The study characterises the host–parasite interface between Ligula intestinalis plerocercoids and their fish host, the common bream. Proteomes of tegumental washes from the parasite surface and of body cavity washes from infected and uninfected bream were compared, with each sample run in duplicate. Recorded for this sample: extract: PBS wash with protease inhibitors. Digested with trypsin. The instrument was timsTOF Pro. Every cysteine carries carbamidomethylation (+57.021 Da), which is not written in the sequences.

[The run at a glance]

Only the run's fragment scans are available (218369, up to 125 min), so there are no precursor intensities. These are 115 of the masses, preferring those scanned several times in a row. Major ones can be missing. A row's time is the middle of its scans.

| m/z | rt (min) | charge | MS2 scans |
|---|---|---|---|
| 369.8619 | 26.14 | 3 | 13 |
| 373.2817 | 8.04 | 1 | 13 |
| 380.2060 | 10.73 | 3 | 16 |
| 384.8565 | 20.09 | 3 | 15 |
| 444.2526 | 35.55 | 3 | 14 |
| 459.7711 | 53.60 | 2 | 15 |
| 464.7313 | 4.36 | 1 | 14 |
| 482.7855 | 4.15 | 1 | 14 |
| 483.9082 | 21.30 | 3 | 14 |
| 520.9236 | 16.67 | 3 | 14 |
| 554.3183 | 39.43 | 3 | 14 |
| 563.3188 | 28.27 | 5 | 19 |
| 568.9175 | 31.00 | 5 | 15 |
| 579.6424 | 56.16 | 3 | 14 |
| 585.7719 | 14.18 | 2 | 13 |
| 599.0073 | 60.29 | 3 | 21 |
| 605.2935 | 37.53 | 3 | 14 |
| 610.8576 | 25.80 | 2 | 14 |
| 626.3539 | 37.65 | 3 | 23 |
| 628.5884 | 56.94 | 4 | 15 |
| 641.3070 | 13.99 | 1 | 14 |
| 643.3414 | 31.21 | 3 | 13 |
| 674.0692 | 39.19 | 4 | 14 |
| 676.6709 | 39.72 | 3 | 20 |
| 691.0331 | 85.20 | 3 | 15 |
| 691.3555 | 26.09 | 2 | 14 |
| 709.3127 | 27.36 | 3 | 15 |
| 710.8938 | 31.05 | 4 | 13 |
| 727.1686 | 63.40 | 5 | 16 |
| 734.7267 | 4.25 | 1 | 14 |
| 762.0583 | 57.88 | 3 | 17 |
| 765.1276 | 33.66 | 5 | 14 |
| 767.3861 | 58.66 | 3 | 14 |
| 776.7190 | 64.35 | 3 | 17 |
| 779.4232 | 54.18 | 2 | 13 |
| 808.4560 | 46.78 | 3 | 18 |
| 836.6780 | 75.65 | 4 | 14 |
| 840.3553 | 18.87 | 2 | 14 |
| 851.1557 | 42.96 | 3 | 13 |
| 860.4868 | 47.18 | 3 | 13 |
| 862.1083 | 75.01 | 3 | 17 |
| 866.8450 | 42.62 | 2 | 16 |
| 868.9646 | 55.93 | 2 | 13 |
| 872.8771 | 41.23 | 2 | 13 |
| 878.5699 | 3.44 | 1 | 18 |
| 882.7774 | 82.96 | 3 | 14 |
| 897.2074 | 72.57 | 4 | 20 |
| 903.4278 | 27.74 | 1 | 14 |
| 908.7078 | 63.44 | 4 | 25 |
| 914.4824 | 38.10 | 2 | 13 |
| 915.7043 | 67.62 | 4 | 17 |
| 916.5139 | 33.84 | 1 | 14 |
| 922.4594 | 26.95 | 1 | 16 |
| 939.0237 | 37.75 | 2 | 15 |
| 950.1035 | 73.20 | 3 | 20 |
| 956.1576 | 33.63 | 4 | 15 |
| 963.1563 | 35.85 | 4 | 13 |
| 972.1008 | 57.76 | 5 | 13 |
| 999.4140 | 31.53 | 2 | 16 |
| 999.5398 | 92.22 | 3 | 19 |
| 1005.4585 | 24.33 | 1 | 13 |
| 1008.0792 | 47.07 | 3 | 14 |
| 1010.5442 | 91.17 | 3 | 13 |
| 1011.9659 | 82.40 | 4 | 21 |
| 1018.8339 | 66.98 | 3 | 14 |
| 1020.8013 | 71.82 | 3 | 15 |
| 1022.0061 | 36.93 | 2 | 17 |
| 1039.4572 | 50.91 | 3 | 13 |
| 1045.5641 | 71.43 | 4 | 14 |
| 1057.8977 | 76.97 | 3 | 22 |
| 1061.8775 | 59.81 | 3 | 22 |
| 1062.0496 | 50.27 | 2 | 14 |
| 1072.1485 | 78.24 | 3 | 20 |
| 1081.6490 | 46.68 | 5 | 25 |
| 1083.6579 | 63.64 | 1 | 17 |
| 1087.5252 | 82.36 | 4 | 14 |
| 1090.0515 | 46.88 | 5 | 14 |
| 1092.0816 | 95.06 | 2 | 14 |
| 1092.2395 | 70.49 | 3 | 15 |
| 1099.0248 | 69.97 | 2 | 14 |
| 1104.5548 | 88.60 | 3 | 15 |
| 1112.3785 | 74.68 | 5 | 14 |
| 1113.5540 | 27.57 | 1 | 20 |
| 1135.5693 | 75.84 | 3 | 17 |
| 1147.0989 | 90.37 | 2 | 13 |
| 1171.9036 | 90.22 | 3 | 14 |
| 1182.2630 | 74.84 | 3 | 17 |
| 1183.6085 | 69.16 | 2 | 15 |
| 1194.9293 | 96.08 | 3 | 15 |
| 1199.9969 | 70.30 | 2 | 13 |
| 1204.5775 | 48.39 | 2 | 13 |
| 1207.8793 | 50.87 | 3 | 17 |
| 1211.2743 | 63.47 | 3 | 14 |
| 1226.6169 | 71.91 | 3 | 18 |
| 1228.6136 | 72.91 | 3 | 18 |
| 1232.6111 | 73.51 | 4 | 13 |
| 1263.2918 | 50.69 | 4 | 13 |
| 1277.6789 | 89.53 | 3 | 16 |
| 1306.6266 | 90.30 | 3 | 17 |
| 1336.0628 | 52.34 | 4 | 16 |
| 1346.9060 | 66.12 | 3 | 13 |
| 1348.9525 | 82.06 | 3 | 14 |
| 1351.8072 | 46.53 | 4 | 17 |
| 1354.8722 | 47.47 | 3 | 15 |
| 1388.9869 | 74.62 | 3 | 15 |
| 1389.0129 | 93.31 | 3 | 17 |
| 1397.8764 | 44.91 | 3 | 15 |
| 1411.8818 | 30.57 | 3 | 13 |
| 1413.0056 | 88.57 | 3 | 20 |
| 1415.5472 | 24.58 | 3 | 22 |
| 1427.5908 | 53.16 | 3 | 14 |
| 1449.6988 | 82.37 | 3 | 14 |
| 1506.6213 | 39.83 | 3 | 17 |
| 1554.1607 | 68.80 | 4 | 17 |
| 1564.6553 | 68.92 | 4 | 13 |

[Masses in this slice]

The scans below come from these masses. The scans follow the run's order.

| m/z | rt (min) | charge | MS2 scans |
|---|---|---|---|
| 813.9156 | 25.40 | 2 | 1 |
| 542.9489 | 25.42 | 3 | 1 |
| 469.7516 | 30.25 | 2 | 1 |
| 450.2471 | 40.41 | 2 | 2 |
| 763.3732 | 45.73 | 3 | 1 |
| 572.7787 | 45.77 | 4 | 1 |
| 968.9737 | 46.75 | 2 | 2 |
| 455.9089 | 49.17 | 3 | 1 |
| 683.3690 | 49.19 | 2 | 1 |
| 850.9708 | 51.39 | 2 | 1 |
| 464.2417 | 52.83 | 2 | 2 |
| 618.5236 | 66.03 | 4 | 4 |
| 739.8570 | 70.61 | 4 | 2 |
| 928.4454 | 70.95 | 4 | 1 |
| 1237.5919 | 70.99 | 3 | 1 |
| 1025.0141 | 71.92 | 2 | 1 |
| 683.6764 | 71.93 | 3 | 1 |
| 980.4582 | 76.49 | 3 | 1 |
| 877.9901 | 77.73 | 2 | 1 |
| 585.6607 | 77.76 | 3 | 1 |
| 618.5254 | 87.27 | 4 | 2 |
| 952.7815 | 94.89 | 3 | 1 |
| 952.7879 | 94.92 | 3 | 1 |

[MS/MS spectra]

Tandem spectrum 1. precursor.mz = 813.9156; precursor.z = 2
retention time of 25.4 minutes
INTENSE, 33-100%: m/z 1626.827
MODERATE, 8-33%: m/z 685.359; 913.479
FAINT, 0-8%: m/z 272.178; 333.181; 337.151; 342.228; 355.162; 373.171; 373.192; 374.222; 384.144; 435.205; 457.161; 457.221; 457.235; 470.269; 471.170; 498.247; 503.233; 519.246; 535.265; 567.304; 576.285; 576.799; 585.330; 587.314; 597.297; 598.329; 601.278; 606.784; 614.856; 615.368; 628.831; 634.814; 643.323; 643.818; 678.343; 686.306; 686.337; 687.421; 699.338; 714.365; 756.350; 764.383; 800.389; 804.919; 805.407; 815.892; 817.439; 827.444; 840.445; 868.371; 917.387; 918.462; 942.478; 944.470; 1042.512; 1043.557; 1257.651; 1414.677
Sequence: VLEDKELDSQPTPR
Chance of being right: 99%
Fragment assignments: 355.162 is internal EDK-H2O, 373.171 is internal EDK, 457.235 is b(4), 470.269 is y(4), 567.304 is b(5)-H2O, 576.799 is y(10)-H2O^2, 585.330 is b(5), 598.329 is y(5), 634.814 is y(11)-NH3^2, 643.323 is y(11)^2, 678.343 is b(12)^2, 685.359 is y(6), 699.338 is y(12)-NH3^2, 714.365 is b(6), 764.383 is y(13)^2, 800.389 is y(7), 804.919 is precursor-H2O^2, 805.407 is precursor-NH3^2, 827.444 is b(7), 913.479 is y(8), 942.478 is b(8), 1042.512 is y(9), 1414.677 is y(12), 1626.827 is precursor

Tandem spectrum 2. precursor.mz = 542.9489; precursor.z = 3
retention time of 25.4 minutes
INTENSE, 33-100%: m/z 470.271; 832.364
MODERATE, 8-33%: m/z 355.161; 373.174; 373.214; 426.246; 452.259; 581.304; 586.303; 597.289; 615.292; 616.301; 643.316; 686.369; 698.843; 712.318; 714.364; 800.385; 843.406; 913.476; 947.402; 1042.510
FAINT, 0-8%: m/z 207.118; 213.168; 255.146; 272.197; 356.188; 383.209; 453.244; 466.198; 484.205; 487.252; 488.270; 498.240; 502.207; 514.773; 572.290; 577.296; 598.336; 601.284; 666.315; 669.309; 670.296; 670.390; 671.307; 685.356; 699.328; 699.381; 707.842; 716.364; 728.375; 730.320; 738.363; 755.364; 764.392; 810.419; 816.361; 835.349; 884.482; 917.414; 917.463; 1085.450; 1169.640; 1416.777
Same neutral mass as scan 1, at another charge and at about the same time. The peaks in common include scan 1's y(4), y(5), y(6), y(7), y(8), y(9), y(11)^2 and y(13)^2.
Sequence: VLEDKELDSQPTPR
Chance of being right: 99%
Fragment assignments: 255.146 is y(2)-NH3, 356.188 is y(3)-NH3, 373.214 is y(3), 452.259 is y(4)-H2O, 453.244 is y(4)-NH3, 470.271 is y(4), 577.296 is y(10)-NH3^2, 581.304 is y(5)-NH3, 598.336 is y(5), 643.316 is y(11)^2, 685.356 is y(6), 686.369 is a(6), 698.843 is y(12)-H2O^2, 699.328 is y(12)-NH3^2, 707.842 is y(12)^2, 714.364 is b(6), 764.392 is y(13)^2, 800.385 is y(7), 810.419 is b(7)-NH3, 913.476 is y(8), 1042.510 is y(9)

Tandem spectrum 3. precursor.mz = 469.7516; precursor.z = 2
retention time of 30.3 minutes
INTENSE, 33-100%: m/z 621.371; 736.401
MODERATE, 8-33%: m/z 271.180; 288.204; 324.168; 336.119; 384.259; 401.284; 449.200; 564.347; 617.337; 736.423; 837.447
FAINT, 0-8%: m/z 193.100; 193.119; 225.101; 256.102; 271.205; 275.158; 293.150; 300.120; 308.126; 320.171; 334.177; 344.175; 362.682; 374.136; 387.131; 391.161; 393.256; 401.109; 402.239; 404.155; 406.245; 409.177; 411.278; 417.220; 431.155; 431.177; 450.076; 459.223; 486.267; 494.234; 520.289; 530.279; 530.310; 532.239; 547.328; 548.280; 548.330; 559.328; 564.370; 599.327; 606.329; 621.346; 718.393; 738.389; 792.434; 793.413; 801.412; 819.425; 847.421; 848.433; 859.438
Sequence: TTDGYLLR
Chance of being right: 98%
Fragment assignments: 271.180 is y(2)-NH3, 288.204 is y(2), 300.120 is b(3)-H2O, 334.177 is internal GYL, 336.119 is internal DGY, 384.259 is y(3)-NH3, 401.284 is y(3), 449.200 is internal DGYL, 547.328 is y(4)-NH3, 564.347 is y(4), 621.371 is y(5), 718.393 is y(6)-H2O, 736.401 is y(6), 819.425 is y(7)-H2O, 837.447 is y(7)

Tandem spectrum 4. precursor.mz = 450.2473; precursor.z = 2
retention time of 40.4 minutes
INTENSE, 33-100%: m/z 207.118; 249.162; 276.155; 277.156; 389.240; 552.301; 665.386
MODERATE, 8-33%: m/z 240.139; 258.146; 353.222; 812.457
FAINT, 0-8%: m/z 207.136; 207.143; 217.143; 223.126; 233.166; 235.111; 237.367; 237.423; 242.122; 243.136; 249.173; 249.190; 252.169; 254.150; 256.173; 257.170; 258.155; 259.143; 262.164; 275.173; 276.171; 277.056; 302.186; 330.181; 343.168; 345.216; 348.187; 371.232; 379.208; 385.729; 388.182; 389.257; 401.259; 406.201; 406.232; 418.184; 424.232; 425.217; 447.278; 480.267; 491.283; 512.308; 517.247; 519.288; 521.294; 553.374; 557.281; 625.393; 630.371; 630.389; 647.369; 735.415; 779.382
Sequence: SFLYIEK
Chance of being right: 75%
Other candidates: SFIYIEK 20%
These differ only by I and L, which have the same mass.
Fragment assignments, taking the likeliest candidate: 235.111 is b(2), 243.136 is internal IE, 249.162 is internal LY-CO, 258.146 is y(2)-H2O, 276.155 is y(2), 277.156 is internal LY, 330.181 is b(3)-H2O, 348.187 is b(3), 371.232 is y(3)-H2O, 389.240 is y(3), 552.301 is y(4), 647.369 is y(5)-H2O, 665.386 is y(5), 812.457 is y(6)

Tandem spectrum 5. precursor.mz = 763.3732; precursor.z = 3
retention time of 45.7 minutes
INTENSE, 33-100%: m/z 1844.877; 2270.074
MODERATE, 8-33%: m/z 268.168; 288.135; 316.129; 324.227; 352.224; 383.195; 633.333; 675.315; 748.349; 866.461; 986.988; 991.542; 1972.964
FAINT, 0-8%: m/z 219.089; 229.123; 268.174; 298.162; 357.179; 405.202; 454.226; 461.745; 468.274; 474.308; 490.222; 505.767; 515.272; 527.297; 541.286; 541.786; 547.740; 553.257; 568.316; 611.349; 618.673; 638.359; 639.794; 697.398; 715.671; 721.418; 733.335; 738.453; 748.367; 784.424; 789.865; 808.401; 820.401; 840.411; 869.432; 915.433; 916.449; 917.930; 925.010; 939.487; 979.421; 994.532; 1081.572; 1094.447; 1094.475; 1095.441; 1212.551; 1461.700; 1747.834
Sequence: EWKPAVDLAAIDCAN[+0.9840]ESNRK
Chance of being right: 98%
Fragment assignments: 268.168 is internal PAV, 288.135 is a(2), 316.129 is b(2), 383.195 is internal PAVD, 405.202 is b(7)-NH3^2, 461.745 is b(8)-NH3^2, 490.222 is y(8)^2, 505.767 is b(9)^2, 541.286 is b(4), 547.740 is y(9)^2, 633.333 is y(5), 639.794 is y(11)^2, 675.315 is y(12)^2, 748.367 is y(6), 808.401 is b(7)-H2O, 939.487 is b(8), 979.421 is y(8), 986.988 is y(18)^2, 1081.572 is b(10), 1094.447 is y(9), 1747.834 is y(16), 1844.877 is y(17), 1972.964 is y(18)

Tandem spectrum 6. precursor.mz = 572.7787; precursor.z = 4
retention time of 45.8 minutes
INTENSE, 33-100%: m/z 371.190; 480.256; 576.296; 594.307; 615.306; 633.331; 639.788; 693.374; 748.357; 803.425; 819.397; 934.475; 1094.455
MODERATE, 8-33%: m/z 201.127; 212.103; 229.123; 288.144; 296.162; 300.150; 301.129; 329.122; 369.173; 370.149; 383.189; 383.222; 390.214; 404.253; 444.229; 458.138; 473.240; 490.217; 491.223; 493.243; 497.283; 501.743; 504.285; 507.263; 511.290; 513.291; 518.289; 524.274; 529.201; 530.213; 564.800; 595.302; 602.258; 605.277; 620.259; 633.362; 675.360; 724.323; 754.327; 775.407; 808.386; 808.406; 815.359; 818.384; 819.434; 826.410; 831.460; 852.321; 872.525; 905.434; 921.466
The same neutral mass as scan 5, in a different charge state and at about the same time. Shared peaks include scan 5's y(5), y(6), y(8)^2, y(9) and y(11)^2.
Sequence: EWKPAVDLAAIDCAN[+0.9840]ESNRK
Chance of being right: 90%
Fragment assignments: 371.190 is internal DLAA, 444.229 is b(3), 490.217 is y(8)^2, 504.285 is y(4), 594.307 is b(5)-H2O, 633.331 is y(5), 639.788 is y(11)^2, 693.374 is b(6)-H2O, 748.357 is y(6), 808.406 is b(7)-H2O, 819.397 is y(7), 826.410 is b(7), 1094.455 is y(9)

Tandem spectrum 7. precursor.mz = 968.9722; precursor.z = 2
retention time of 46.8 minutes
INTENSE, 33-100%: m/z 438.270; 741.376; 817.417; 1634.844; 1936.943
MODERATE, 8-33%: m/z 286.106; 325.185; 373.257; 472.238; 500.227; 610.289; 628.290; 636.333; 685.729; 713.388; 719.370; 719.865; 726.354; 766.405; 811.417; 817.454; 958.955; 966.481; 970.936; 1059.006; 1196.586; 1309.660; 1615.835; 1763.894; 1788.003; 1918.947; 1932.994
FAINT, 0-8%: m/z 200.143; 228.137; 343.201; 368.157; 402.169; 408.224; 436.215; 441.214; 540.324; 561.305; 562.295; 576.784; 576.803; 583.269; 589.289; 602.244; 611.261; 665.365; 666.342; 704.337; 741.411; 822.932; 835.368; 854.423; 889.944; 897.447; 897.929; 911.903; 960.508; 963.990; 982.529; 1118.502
Sequence: SSEPVQLTEAETEYVVR
Chance of being right: 99%
Fragment assignments: 286.106 is b(3)-H2O, 325.185 is internal PVQ, 373.257 is y(3), 438.270 is internal PVQL, 472.238 is a(5), 500.227 is b(5), 610.289 is b(6)-H2O, 611.261 is b(6)-NH3, 628.290 is b(6), 665.365 is y(5), 719.370 is y(12)^2, 741.376 is b(7), 766.405 is y(6), 817.417 is y(14)^2, 966.481 is y(8), 1196.586 is y(10), 1309.660 is y(11), 1615.835 is y(14)-H2O, 1936.943 is precursor

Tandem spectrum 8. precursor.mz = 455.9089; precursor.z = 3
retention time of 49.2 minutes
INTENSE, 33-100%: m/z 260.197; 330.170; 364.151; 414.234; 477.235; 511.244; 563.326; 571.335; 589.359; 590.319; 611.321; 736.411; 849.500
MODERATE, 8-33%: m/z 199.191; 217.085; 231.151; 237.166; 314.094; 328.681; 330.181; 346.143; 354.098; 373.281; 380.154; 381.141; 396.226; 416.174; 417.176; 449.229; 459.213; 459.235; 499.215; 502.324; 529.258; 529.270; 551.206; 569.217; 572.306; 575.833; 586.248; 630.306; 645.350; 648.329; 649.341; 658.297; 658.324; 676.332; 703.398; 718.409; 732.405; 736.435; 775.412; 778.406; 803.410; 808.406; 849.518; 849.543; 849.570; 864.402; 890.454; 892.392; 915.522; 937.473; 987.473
Sequence: TDDGKLFSQ[+0.9840]LIK
Chance of being right: 99%
Fragment assignments: 217.085 is b(2), 260.197 is y(2), 314.094 is b(3)-H2O, 346.143 is internal FSQ[+0.9840]-H2O, 364.151 is internal FSQ[+0.9840], 373.281 is y(3), 414.234 is internal DGKL, 477.235 is internal LFSQ[+0.9840], 499.215 is b(5)-H2O, 502.324 is y(4), 571.335 is y(5)-H2O, 589.359 is y(5), 630.306 is b(6), 718.409 is y(6)-H2O, 736.435 is y(6), 849.500 is y(7), 864.402 is b(8)

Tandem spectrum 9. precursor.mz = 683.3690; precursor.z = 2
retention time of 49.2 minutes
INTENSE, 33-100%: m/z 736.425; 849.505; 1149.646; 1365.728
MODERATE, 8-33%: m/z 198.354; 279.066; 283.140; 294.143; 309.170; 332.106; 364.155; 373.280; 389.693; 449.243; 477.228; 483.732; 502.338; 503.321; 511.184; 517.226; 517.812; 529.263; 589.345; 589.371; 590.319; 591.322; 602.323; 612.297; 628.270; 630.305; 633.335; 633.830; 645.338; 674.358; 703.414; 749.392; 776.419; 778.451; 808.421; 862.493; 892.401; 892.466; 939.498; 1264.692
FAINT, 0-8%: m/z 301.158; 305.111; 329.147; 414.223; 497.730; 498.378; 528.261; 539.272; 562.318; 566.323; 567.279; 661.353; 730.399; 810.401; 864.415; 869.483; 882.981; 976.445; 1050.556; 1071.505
Same neutral mass as scan 8, in a different charge state and at about the same time. The peaks in common include that scan's b(6), b(8), y(3), y(5), y(6) and y(7).
Sequence: TDDGKLFSQ[+0.9840]LIK
Chance of being right: 98%
Fragment assignments: 332.106 is b(3), 373.280 is y(3), 517.226 is b(5), 517.812 is y(9)^2, 566.323 is y(10)-H2O^2, 589.345 is y(5), 612.297 is b(6)-H2O, 630.305 is b(6), 674.358 is precursor-H2O^2, 736.425 is y(6), 849.505 is y(7), 864.415 is b(8), 976.445 is b(9)-NH3, 1149.646 is y(10), 1264.692 is y(11), 1365.728 is precursor

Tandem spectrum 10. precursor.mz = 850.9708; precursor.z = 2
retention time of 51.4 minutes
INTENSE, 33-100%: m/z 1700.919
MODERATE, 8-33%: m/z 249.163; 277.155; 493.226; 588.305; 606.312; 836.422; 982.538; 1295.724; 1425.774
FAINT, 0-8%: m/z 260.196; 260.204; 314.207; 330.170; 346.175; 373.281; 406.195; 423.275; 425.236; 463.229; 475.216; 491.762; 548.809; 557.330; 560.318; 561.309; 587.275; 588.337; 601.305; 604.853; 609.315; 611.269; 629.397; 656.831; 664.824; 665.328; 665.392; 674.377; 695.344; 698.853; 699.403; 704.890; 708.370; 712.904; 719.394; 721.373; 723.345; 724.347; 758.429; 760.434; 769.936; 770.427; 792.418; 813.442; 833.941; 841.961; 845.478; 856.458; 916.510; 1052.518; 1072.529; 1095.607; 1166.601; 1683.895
Sequence: YLESLLHSQ[+0.9840]QQLIK
Chance of being right: 98%
Fragment assignments: 249.163 is a(2), 260.196 is y(2), 277.155 is b(2), 314.207 is internal SLL, 373.281 is y(3), 406.195 is b(3), 475.216 is b(4)-H2O, 491.762 is y(8)^2, 493.226 is b(4), 588.305 is b(5)-H2O, 604.853 is y(10)^2, 606.312 is b(5), 629.397 is y(5), 664.824 is b(11)^2, 665.328 is b(11)^2+i, 712.904 is y(12)^2, 719.394 is b(6), 721.373 is b(12)^2, 758.429 is y(6), 760.434 is y(13)-H2O^2, 841.961 is precursor-H2O^2, 845.478 is y(7), 856.458 is b(7), 982.538 is y(8), 1072.529 is b(9), 1095.607 is y(9), 1295.724 is y(11), 1700.919 is precursor

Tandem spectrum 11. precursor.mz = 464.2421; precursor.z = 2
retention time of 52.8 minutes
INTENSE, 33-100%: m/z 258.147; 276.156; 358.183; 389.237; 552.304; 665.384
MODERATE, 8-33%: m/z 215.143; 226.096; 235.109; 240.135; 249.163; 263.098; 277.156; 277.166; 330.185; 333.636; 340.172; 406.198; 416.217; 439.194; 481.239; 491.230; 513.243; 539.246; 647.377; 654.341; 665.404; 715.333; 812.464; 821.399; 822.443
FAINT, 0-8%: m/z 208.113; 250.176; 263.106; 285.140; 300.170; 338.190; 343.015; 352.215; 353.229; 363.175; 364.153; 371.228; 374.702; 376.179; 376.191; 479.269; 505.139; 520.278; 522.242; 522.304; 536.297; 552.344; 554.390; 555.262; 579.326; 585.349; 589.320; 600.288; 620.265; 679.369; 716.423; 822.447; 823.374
Sequence: [+27.9949]-SFLYIEK
Chance of being right: 60%
Other candidates: [+27.9949]-SFIYIEK 20%; S[+27.9949]FLYIEK 10%
Fragment assignments, taking the likeliest candidate: 235.109 is a(2), 249.163 is internal LY-CO, 258.147 is y(2)-H2O, 263.106 is b(2), 276.156 is y(2), 277.156 is internal LY, 358.183 is b(3)-H2O, 371.228 is y(3)-H2O, 376.191 is b(3), 389.237 is y(3), 406.198 is internal YIE, 539.246 is b(4), 552.304 is y(4), 647.377 is y(5)-H2O, 665.384 is y(5), 812.464 is y(6)

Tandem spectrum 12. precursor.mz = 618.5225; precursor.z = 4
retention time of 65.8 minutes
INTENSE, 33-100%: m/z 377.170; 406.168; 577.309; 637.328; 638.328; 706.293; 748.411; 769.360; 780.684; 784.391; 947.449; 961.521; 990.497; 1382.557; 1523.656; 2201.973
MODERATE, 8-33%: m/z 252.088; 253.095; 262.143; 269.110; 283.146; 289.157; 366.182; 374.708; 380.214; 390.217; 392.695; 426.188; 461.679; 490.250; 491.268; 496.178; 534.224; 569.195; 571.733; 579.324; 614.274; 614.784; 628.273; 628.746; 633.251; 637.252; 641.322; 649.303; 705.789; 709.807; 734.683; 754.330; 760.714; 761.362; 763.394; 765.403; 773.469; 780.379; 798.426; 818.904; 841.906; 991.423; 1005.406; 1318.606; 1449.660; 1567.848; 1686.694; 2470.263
Sequence: no reliable match

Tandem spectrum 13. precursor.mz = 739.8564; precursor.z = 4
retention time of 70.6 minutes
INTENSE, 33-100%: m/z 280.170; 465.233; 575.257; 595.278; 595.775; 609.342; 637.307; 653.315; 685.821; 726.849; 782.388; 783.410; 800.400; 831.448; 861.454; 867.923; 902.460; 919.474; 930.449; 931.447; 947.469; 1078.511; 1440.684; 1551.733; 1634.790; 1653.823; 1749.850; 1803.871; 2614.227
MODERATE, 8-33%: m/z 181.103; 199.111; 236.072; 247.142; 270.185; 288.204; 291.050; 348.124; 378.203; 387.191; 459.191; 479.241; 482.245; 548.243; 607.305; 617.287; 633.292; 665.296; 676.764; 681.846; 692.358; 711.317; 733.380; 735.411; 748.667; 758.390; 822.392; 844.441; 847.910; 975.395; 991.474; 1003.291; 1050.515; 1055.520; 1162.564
Sequence: QVDRPGFFMEPTVFTDVEDHMFIAK
Chance of being right: 90%
Fragment assignments: 247.142 is internal VF, 459.191 is internal MEPT, 465.233 is b(8)-H2O^2, 595.278 is b(10)-H2O^2, 595.775 is b(10)-NH3^2, 609.342 is y(5), 653.315 is y(11)^2, 726.849 is y(12)^2, 782.388 is b(7)-H2O, 800.400 is b(7), 867.923 is b(15)-H2O^2, 919.474 is a(8), 930.449 is b(8)-NH3, 931.447 is y(16)-NH3^2, 947.469 is b(8), 1050.515 is a(9), 1078.511 is b(9), 1551.733 is y(13), 1634.790 is b(14)-NH3, 1749.850 is y(15), 2614.227 is y(22)

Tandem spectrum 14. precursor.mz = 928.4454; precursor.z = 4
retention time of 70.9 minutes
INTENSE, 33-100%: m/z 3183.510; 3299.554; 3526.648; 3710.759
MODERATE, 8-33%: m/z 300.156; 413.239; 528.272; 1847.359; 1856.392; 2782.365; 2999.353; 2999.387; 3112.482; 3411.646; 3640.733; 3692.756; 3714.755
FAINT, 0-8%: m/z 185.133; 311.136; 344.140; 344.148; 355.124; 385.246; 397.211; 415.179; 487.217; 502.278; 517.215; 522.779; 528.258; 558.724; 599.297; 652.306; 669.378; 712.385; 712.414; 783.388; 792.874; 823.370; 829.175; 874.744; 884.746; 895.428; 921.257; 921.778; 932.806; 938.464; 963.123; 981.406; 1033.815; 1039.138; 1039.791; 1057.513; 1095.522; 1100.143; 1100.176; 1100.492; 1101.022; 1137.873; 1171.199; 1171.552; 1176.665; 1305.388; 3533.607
Sequence: ALDLDALDNSHPIEVDVGHPSEVDEIFDAISYSK
Chance of being right: 60%
Fragment assignments: 300.156 is b(3), 385.246 is a(4), 397.211 is y(3), 413.239 is b(4), 415.179 is internal DLDA, 528.272 is b(5), 599.297 is b(6), 712.385 is b(7), 783.388 is y(7), 792.874 is y(14)-H2O^2, 1095.522 is y(20)-NH3^2, 1100.176 is y(30)^3, 1137.873 is y(31)^3, 2999.387 is y(27), 3112.482 is y(28), 3183.510 is y(29), 3411.646 is y(31), 3526.648 is y(32), 3710.759 is precursor

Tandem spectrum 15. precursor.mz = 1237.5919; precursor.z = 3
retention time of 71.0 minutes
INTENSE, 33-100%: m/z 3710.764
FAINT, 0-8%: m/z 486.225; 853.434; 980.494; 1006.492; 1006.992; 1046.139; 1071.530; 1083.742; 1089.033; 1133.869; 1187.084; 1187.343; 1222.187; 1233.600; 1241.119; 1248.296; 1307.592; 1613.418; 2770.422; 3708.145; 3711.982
Sequence: ALDLDALDNSHPIEVDVGHPSEVDEIFDAISYSK
Chance of being right: 60%
Fragment assignments: 1006.492 is b(19)^2, 1006.992 is b(19)^2+i, 3710.764 is precursor

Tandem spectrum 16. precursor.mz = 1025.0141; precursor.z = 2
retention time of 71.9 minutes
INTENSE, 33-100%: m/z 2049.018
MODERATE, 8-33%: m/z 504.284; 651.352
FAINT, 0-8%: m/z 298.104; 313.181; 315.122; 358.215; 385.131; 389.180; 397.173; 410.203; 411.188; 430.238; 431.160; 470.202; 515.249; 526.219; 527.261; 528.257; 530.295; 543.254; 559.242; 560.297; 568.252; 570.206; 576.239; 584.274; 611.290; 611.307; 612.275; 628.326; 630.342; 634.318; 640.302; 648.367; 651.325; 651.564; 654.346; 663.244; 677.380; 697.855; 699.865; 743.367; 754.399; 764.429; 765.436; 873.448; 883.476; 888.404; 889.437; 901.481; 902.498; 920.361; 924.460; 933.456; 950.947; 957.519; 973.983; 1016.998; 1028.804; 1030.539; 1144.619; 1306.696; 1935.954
Sequence: LAQDN[+0.9840]LSYIEHIFEISR
Chance of being right: 70%
Other candidates: LAQ[+0.9840]DNLSYIEHIFEISR 15%
Positional isomers that this scan does not fully resolve.
Fragment assignments, taking the likeliest candidate: 358.215 is y(3)-NH3, 410.203 is b(4)-H2O, 411.188 is b(4)-NH3, 504.284 is y(4), 515.249 is a(5), 526.219 is b(5)-NH3, 543.254 is b(5), 634.318 is y(5)-NH3, 651.352 is y(5), 699.865 is b(12)^2, 743.367 is b(7), 764.429 is y(6), 883.476 is y(7)-H2O, 888.404 is b(8)-H2O, 901.481 is y(7), 924.460 is y(15)-NH3^2, 1030.539 is y(8), 1306.696 is y(10), 1935.954 is y(16)

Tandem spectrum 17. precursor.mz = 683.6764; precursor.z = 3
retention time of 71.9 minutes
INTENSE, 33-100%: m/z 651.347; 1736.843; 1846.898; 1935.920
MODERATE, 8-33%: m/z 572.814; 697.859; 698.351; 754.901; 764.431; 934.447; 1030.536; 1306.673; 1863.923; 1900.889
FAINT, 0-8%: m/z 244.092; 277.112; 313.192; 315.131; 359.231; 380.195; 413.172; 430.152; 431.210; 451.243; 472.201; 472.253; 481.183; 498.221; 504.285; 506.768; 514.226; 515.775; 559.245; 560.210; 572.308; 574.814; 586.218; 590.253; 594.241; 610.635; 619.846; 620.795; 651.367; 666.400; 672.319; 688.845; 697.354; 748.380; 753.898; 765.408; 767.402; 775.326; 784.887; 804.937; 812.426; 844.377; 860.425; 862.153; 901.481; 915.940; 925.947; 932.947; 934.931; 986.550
Sequence: LAQDN[+0.9840]LSYIEHIFEISR
Chance of being right: 85%
Other candidates: LAQ[+0.9840]DNLSYIEHIFEISR 5%
Positional isomers that this scan does not fully resolve.
Fragment assignments, taking the likeliest candidate: 244.092 is internal QD, 313.192 is b(3), 315.131 is internal AQD, 430.152 is internal AQDN[+0.9840], 451.243 is y(7)^2, 472.201 is internal QDN[+0.9840]L, 504.285 is y(4), 506.768 is y(8)-H2O^2, 515.775 is y(8)^2, 572.308 is y(9)^2, 651.347 is y(5), 688.845 is y(11)-NH3^2, 697.354 is y(11)^2, 753.898 is y(12)^2, 764.431 is y(6), 860.425 is y(14)-NH3^2, 901.481 is y(7), 932.947 is y(15)^2, 1030.536 is y(8), 1306.673 is y(10), 1736.843 is y(14), 1846.898 is y(15)-H2O, 1935.920 is y(16)

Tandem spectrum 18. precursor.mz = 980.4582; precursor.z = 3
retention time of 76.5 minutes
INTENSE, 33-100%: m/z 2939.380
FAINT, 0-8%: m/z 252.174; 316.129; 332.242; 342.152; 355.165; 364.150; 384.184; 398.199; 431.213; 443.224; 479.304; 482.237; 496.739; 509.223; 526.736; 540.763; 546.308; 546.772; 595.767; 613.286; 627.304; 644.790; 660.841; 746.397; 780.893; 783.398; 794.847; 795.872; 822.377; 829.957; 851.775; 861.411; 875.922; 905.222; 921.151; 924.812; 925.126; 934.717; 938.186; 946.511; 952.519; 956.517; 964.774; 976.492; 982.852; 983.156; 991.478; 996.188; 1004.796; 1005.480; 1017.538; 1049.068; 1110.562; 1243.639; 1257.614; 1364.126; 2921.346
Sequence: [-17.0265]-QVDRPGFFMEPTVFTDVEDHMFIAK
Chance of being right: 60%
Fragment assignments: 431.213 is y(7)^2, 482.237 is b(4), 595.767 is b(10)^2, 644.790 is y(11)-NH3^2, 746.397 is y(6), 1005.480 is y(17)^2, 2939.380 is precursor

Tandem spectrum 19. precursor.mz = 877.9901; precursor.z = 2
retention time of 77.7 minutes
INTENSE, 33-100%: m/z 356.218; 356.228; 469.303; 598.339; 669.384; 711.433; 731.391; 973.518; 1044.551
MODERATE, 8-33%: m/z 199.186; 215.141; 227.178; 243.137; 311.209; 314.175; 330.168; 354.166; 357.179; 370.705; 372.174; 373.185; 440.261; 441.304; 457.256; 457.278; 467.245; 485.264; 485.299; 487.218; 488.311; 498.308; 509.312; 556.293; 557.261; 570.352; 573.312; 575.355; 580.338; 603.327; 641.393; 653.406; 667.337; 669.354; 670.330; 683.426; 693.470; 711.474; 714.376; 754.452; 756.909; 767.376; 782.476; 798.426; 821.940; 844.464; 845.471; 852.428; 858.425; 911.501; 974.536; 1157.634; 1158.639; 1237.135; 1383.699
Sequence: IIELELAEIQDLLDK
Chance of being right: 99%
Fragment assignments: 227.178 is b(2), 354.166 is internal ELE-H2O, 356.218 is b(3), 372.174 is internal ELE, 441.304 is a(4), 469.303 is b(4), 488.311 is y(4), 570.352 is a(5), 580.338 is b(5)-H2O, 598.339 is b(5), 603.327 is y(5), 711.433 is b(6), 714.376 is y(6)-NH3, 731.391 is y(6), 782.476 is b(7), 844.464 is y(7), 911.501 is b(8), 973.518 is y(8), 1044.551 is y(9), 1157.634 is y(10)

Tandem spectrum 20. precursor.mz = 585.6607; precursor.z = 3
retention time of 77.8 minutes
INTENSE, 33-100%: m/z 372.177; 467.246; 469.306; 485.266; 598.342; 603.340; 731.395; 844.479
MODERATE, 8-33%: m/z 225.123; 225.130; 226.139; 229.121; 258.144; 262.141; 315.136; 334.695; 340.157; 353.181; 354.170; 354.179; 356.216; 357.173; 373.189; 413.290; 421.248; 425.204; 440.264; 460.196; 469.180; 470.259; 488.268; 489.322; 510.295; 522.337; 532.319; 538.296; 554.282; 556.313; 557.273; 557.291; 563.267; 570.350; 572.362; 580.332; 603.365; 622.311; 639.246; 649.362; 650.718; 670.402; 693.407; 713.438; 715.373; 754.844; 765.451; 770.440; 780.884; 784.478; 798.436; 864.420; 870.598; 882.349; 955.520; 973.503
The same neutral mass as scan 19, at another charge and at about the same time. Recurring here: scan 19's b(3), b(4), b(5), y(5), y(6), y(7) and y(8).
Sequence: IIELELAEIQDLLDK
Chance of being right: 99%
Fragment assignments: 262.141 is y(2), 356.216 is b(3), 372.177 is internal ELE, 469.306 is b(4), 470.259 is internal IQDL, 570.350 is a(5), 580.332 is b(5)-H2O, 598.342 is b(5), 603.340 is y(5), 693.407 is b(6)-H2O, 731.395 is y(6), 844.479 is y(7), 955.520 is y(8)-H2O, 973.503 is y(8)

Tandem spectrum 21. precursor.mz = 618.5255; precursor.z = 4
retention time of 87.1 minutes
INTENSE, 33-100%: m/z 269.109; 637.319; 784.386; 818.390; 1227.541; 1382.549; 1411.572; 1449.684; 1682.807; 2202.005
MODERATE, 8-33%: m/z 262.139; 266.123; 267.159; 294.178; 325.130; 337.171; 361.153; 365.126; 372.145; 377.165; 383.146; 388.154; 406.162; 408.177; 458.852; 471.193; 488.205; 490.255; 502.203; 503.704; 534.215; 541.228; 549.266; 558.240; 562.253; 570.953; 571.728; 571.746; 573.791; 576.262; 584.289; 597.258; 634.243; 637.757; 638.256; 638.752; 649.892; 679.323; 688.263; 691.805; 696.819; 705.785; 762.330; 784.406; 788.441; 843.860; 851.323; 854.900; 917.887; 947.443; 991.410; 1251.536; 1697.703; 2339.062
Sequence: no peptide assigned

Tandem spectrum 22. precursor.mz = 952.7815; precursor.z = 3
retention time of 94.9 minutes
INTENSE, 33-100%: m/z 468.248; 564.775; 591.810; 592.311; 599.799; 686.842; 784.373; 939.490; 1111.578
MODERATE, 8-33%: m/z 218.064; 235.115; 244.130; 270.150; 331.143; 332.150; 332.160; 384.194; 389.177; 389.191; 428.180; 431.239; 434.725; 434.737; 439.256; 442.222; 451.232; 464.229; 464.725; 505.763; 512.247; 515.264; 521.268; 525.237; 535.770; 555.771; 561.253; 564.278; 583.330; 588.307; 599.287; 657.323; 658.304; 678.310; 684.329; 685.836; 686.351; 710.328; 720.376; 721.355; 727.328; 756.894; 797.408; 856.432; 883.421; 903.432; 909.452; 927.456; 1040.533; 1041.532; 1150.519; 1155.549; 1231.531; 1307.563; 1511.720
Sequence: TAAPGGGSVSAAIAAMGAALGCMVGQMTYGK
Chance of being right: 90%
Fragment assignments: 244.130 is b(3), 331.143 is internal LGC, 442.222 is y(8)^2, 468.248 is y(4), 512.247 is b(7), 599.287 is b(8), 710.328 is y(6)-NH3, 784.373 is y(7), 909.452 is b(12)-H2O, 927.456 is b(12), 1040.533 is b(13), 1111.578 is b(14), 1231.531 is y(11)

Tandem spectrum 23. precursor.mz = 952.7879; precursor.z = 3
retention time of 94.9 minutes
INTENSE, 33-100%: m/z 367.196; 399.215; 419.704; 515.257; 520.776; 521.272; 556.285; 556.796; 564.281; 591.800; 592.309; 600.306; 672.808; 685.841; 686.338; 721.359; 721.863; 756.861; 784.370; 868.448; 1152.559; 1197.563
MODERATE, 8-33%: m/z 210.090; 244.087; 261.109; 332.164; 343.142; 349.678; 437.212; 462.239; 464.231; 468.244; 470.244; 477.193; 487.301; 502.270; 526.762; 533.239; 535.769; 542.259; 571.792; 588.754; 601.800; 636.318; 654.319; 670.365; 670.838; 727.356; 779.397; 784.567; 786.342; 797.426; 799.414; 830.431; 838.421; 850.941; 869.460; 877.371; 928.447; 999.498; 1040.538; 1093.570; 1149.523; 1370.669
Same precursor as scan 22 and at about the same time. Recurring here: scan 22's b(13), y(4) and y(7).
Sequence: TAAPGGGSVSAAIAAMGAALGCMVGQMTYGK
Chance of being right: 60%
Fragment assignments: 367.196 is y(3), 437.212 is b(6)-H2O, 468.244 is y(4), 672.808 is y(12)^2, 784.370 is y(7), 1040.538 is b(13), 1093.570 is b(14)-H2O, 1370.669 is b(17)

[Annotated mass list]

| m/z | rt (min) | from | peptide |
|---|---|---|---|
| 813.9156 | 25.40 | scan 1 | VLEDKELDSQPTPR |
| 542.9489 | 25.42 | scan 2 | VLEDKELDSQPTPR |
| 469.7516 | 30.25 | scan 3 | TTDGYLLR |
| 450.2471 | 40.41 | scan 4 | SFLYIEK (I or L uncertain) |
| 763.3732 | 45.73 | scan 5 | EWKPAVDLAAIDCAN[+0.9840]ESNRK |
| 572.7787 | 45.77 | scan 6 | EWKPAVDLAAIDCAN[+0.9840]ESNRK |
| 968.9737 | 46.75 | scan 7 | SSEPVQLTEAETEYVVR |
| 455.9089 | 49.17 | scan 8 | TDDGKLFSQ[+0.9840]LIK |
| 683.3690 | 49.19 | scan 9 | TDDGKLFSQ[+0.9840]LIK |
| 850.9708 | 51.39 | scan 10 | YLESLLHSQ[+0.9840]QQLIK |
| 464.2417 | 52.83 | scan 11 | [+27.9949]-SFLYIEK (site uncertain) |
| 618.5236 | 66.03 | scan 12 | no label |
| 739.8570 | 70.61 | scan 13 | QVDRPGFFMEPTVFTDVEDHMFIAK |
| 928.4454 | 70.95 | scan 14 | ALDLDALDNSHPIEVDVGHPSEVDEIFDAISYSK (uncertain) |
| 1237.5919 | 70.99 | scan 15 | ALDLDALDNSHPIEVDVGHPSEVDEIFDAISYSK (uncertain) |
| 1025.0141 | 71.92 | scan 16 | LAQDN[+0.9840]LSYIEHIFEISR (site uncertain) |
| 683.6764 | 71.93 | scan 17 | LAQDN[+0.9840]LSYIEHIFEISR (site uncertain) |
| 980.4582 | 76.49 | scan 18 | [-17.0265]-QVDRPGFFMEPTVFTDVEDHMFIAK (uncertain) |
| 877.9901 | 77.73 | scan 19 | IIELELAEIQDLLDK |
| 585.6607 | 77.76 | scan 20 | IIELELAEIQDLLDK |
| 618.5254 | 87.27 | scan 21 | no label |
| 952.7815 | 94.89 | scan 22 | TAAPGGGSVSAAIAAMGAALGCMVGQMTYGK |
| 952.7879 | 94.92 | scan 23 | TAAPGGGSVSAAIAAMGAALGCMVGQMTYGK (uncertain) |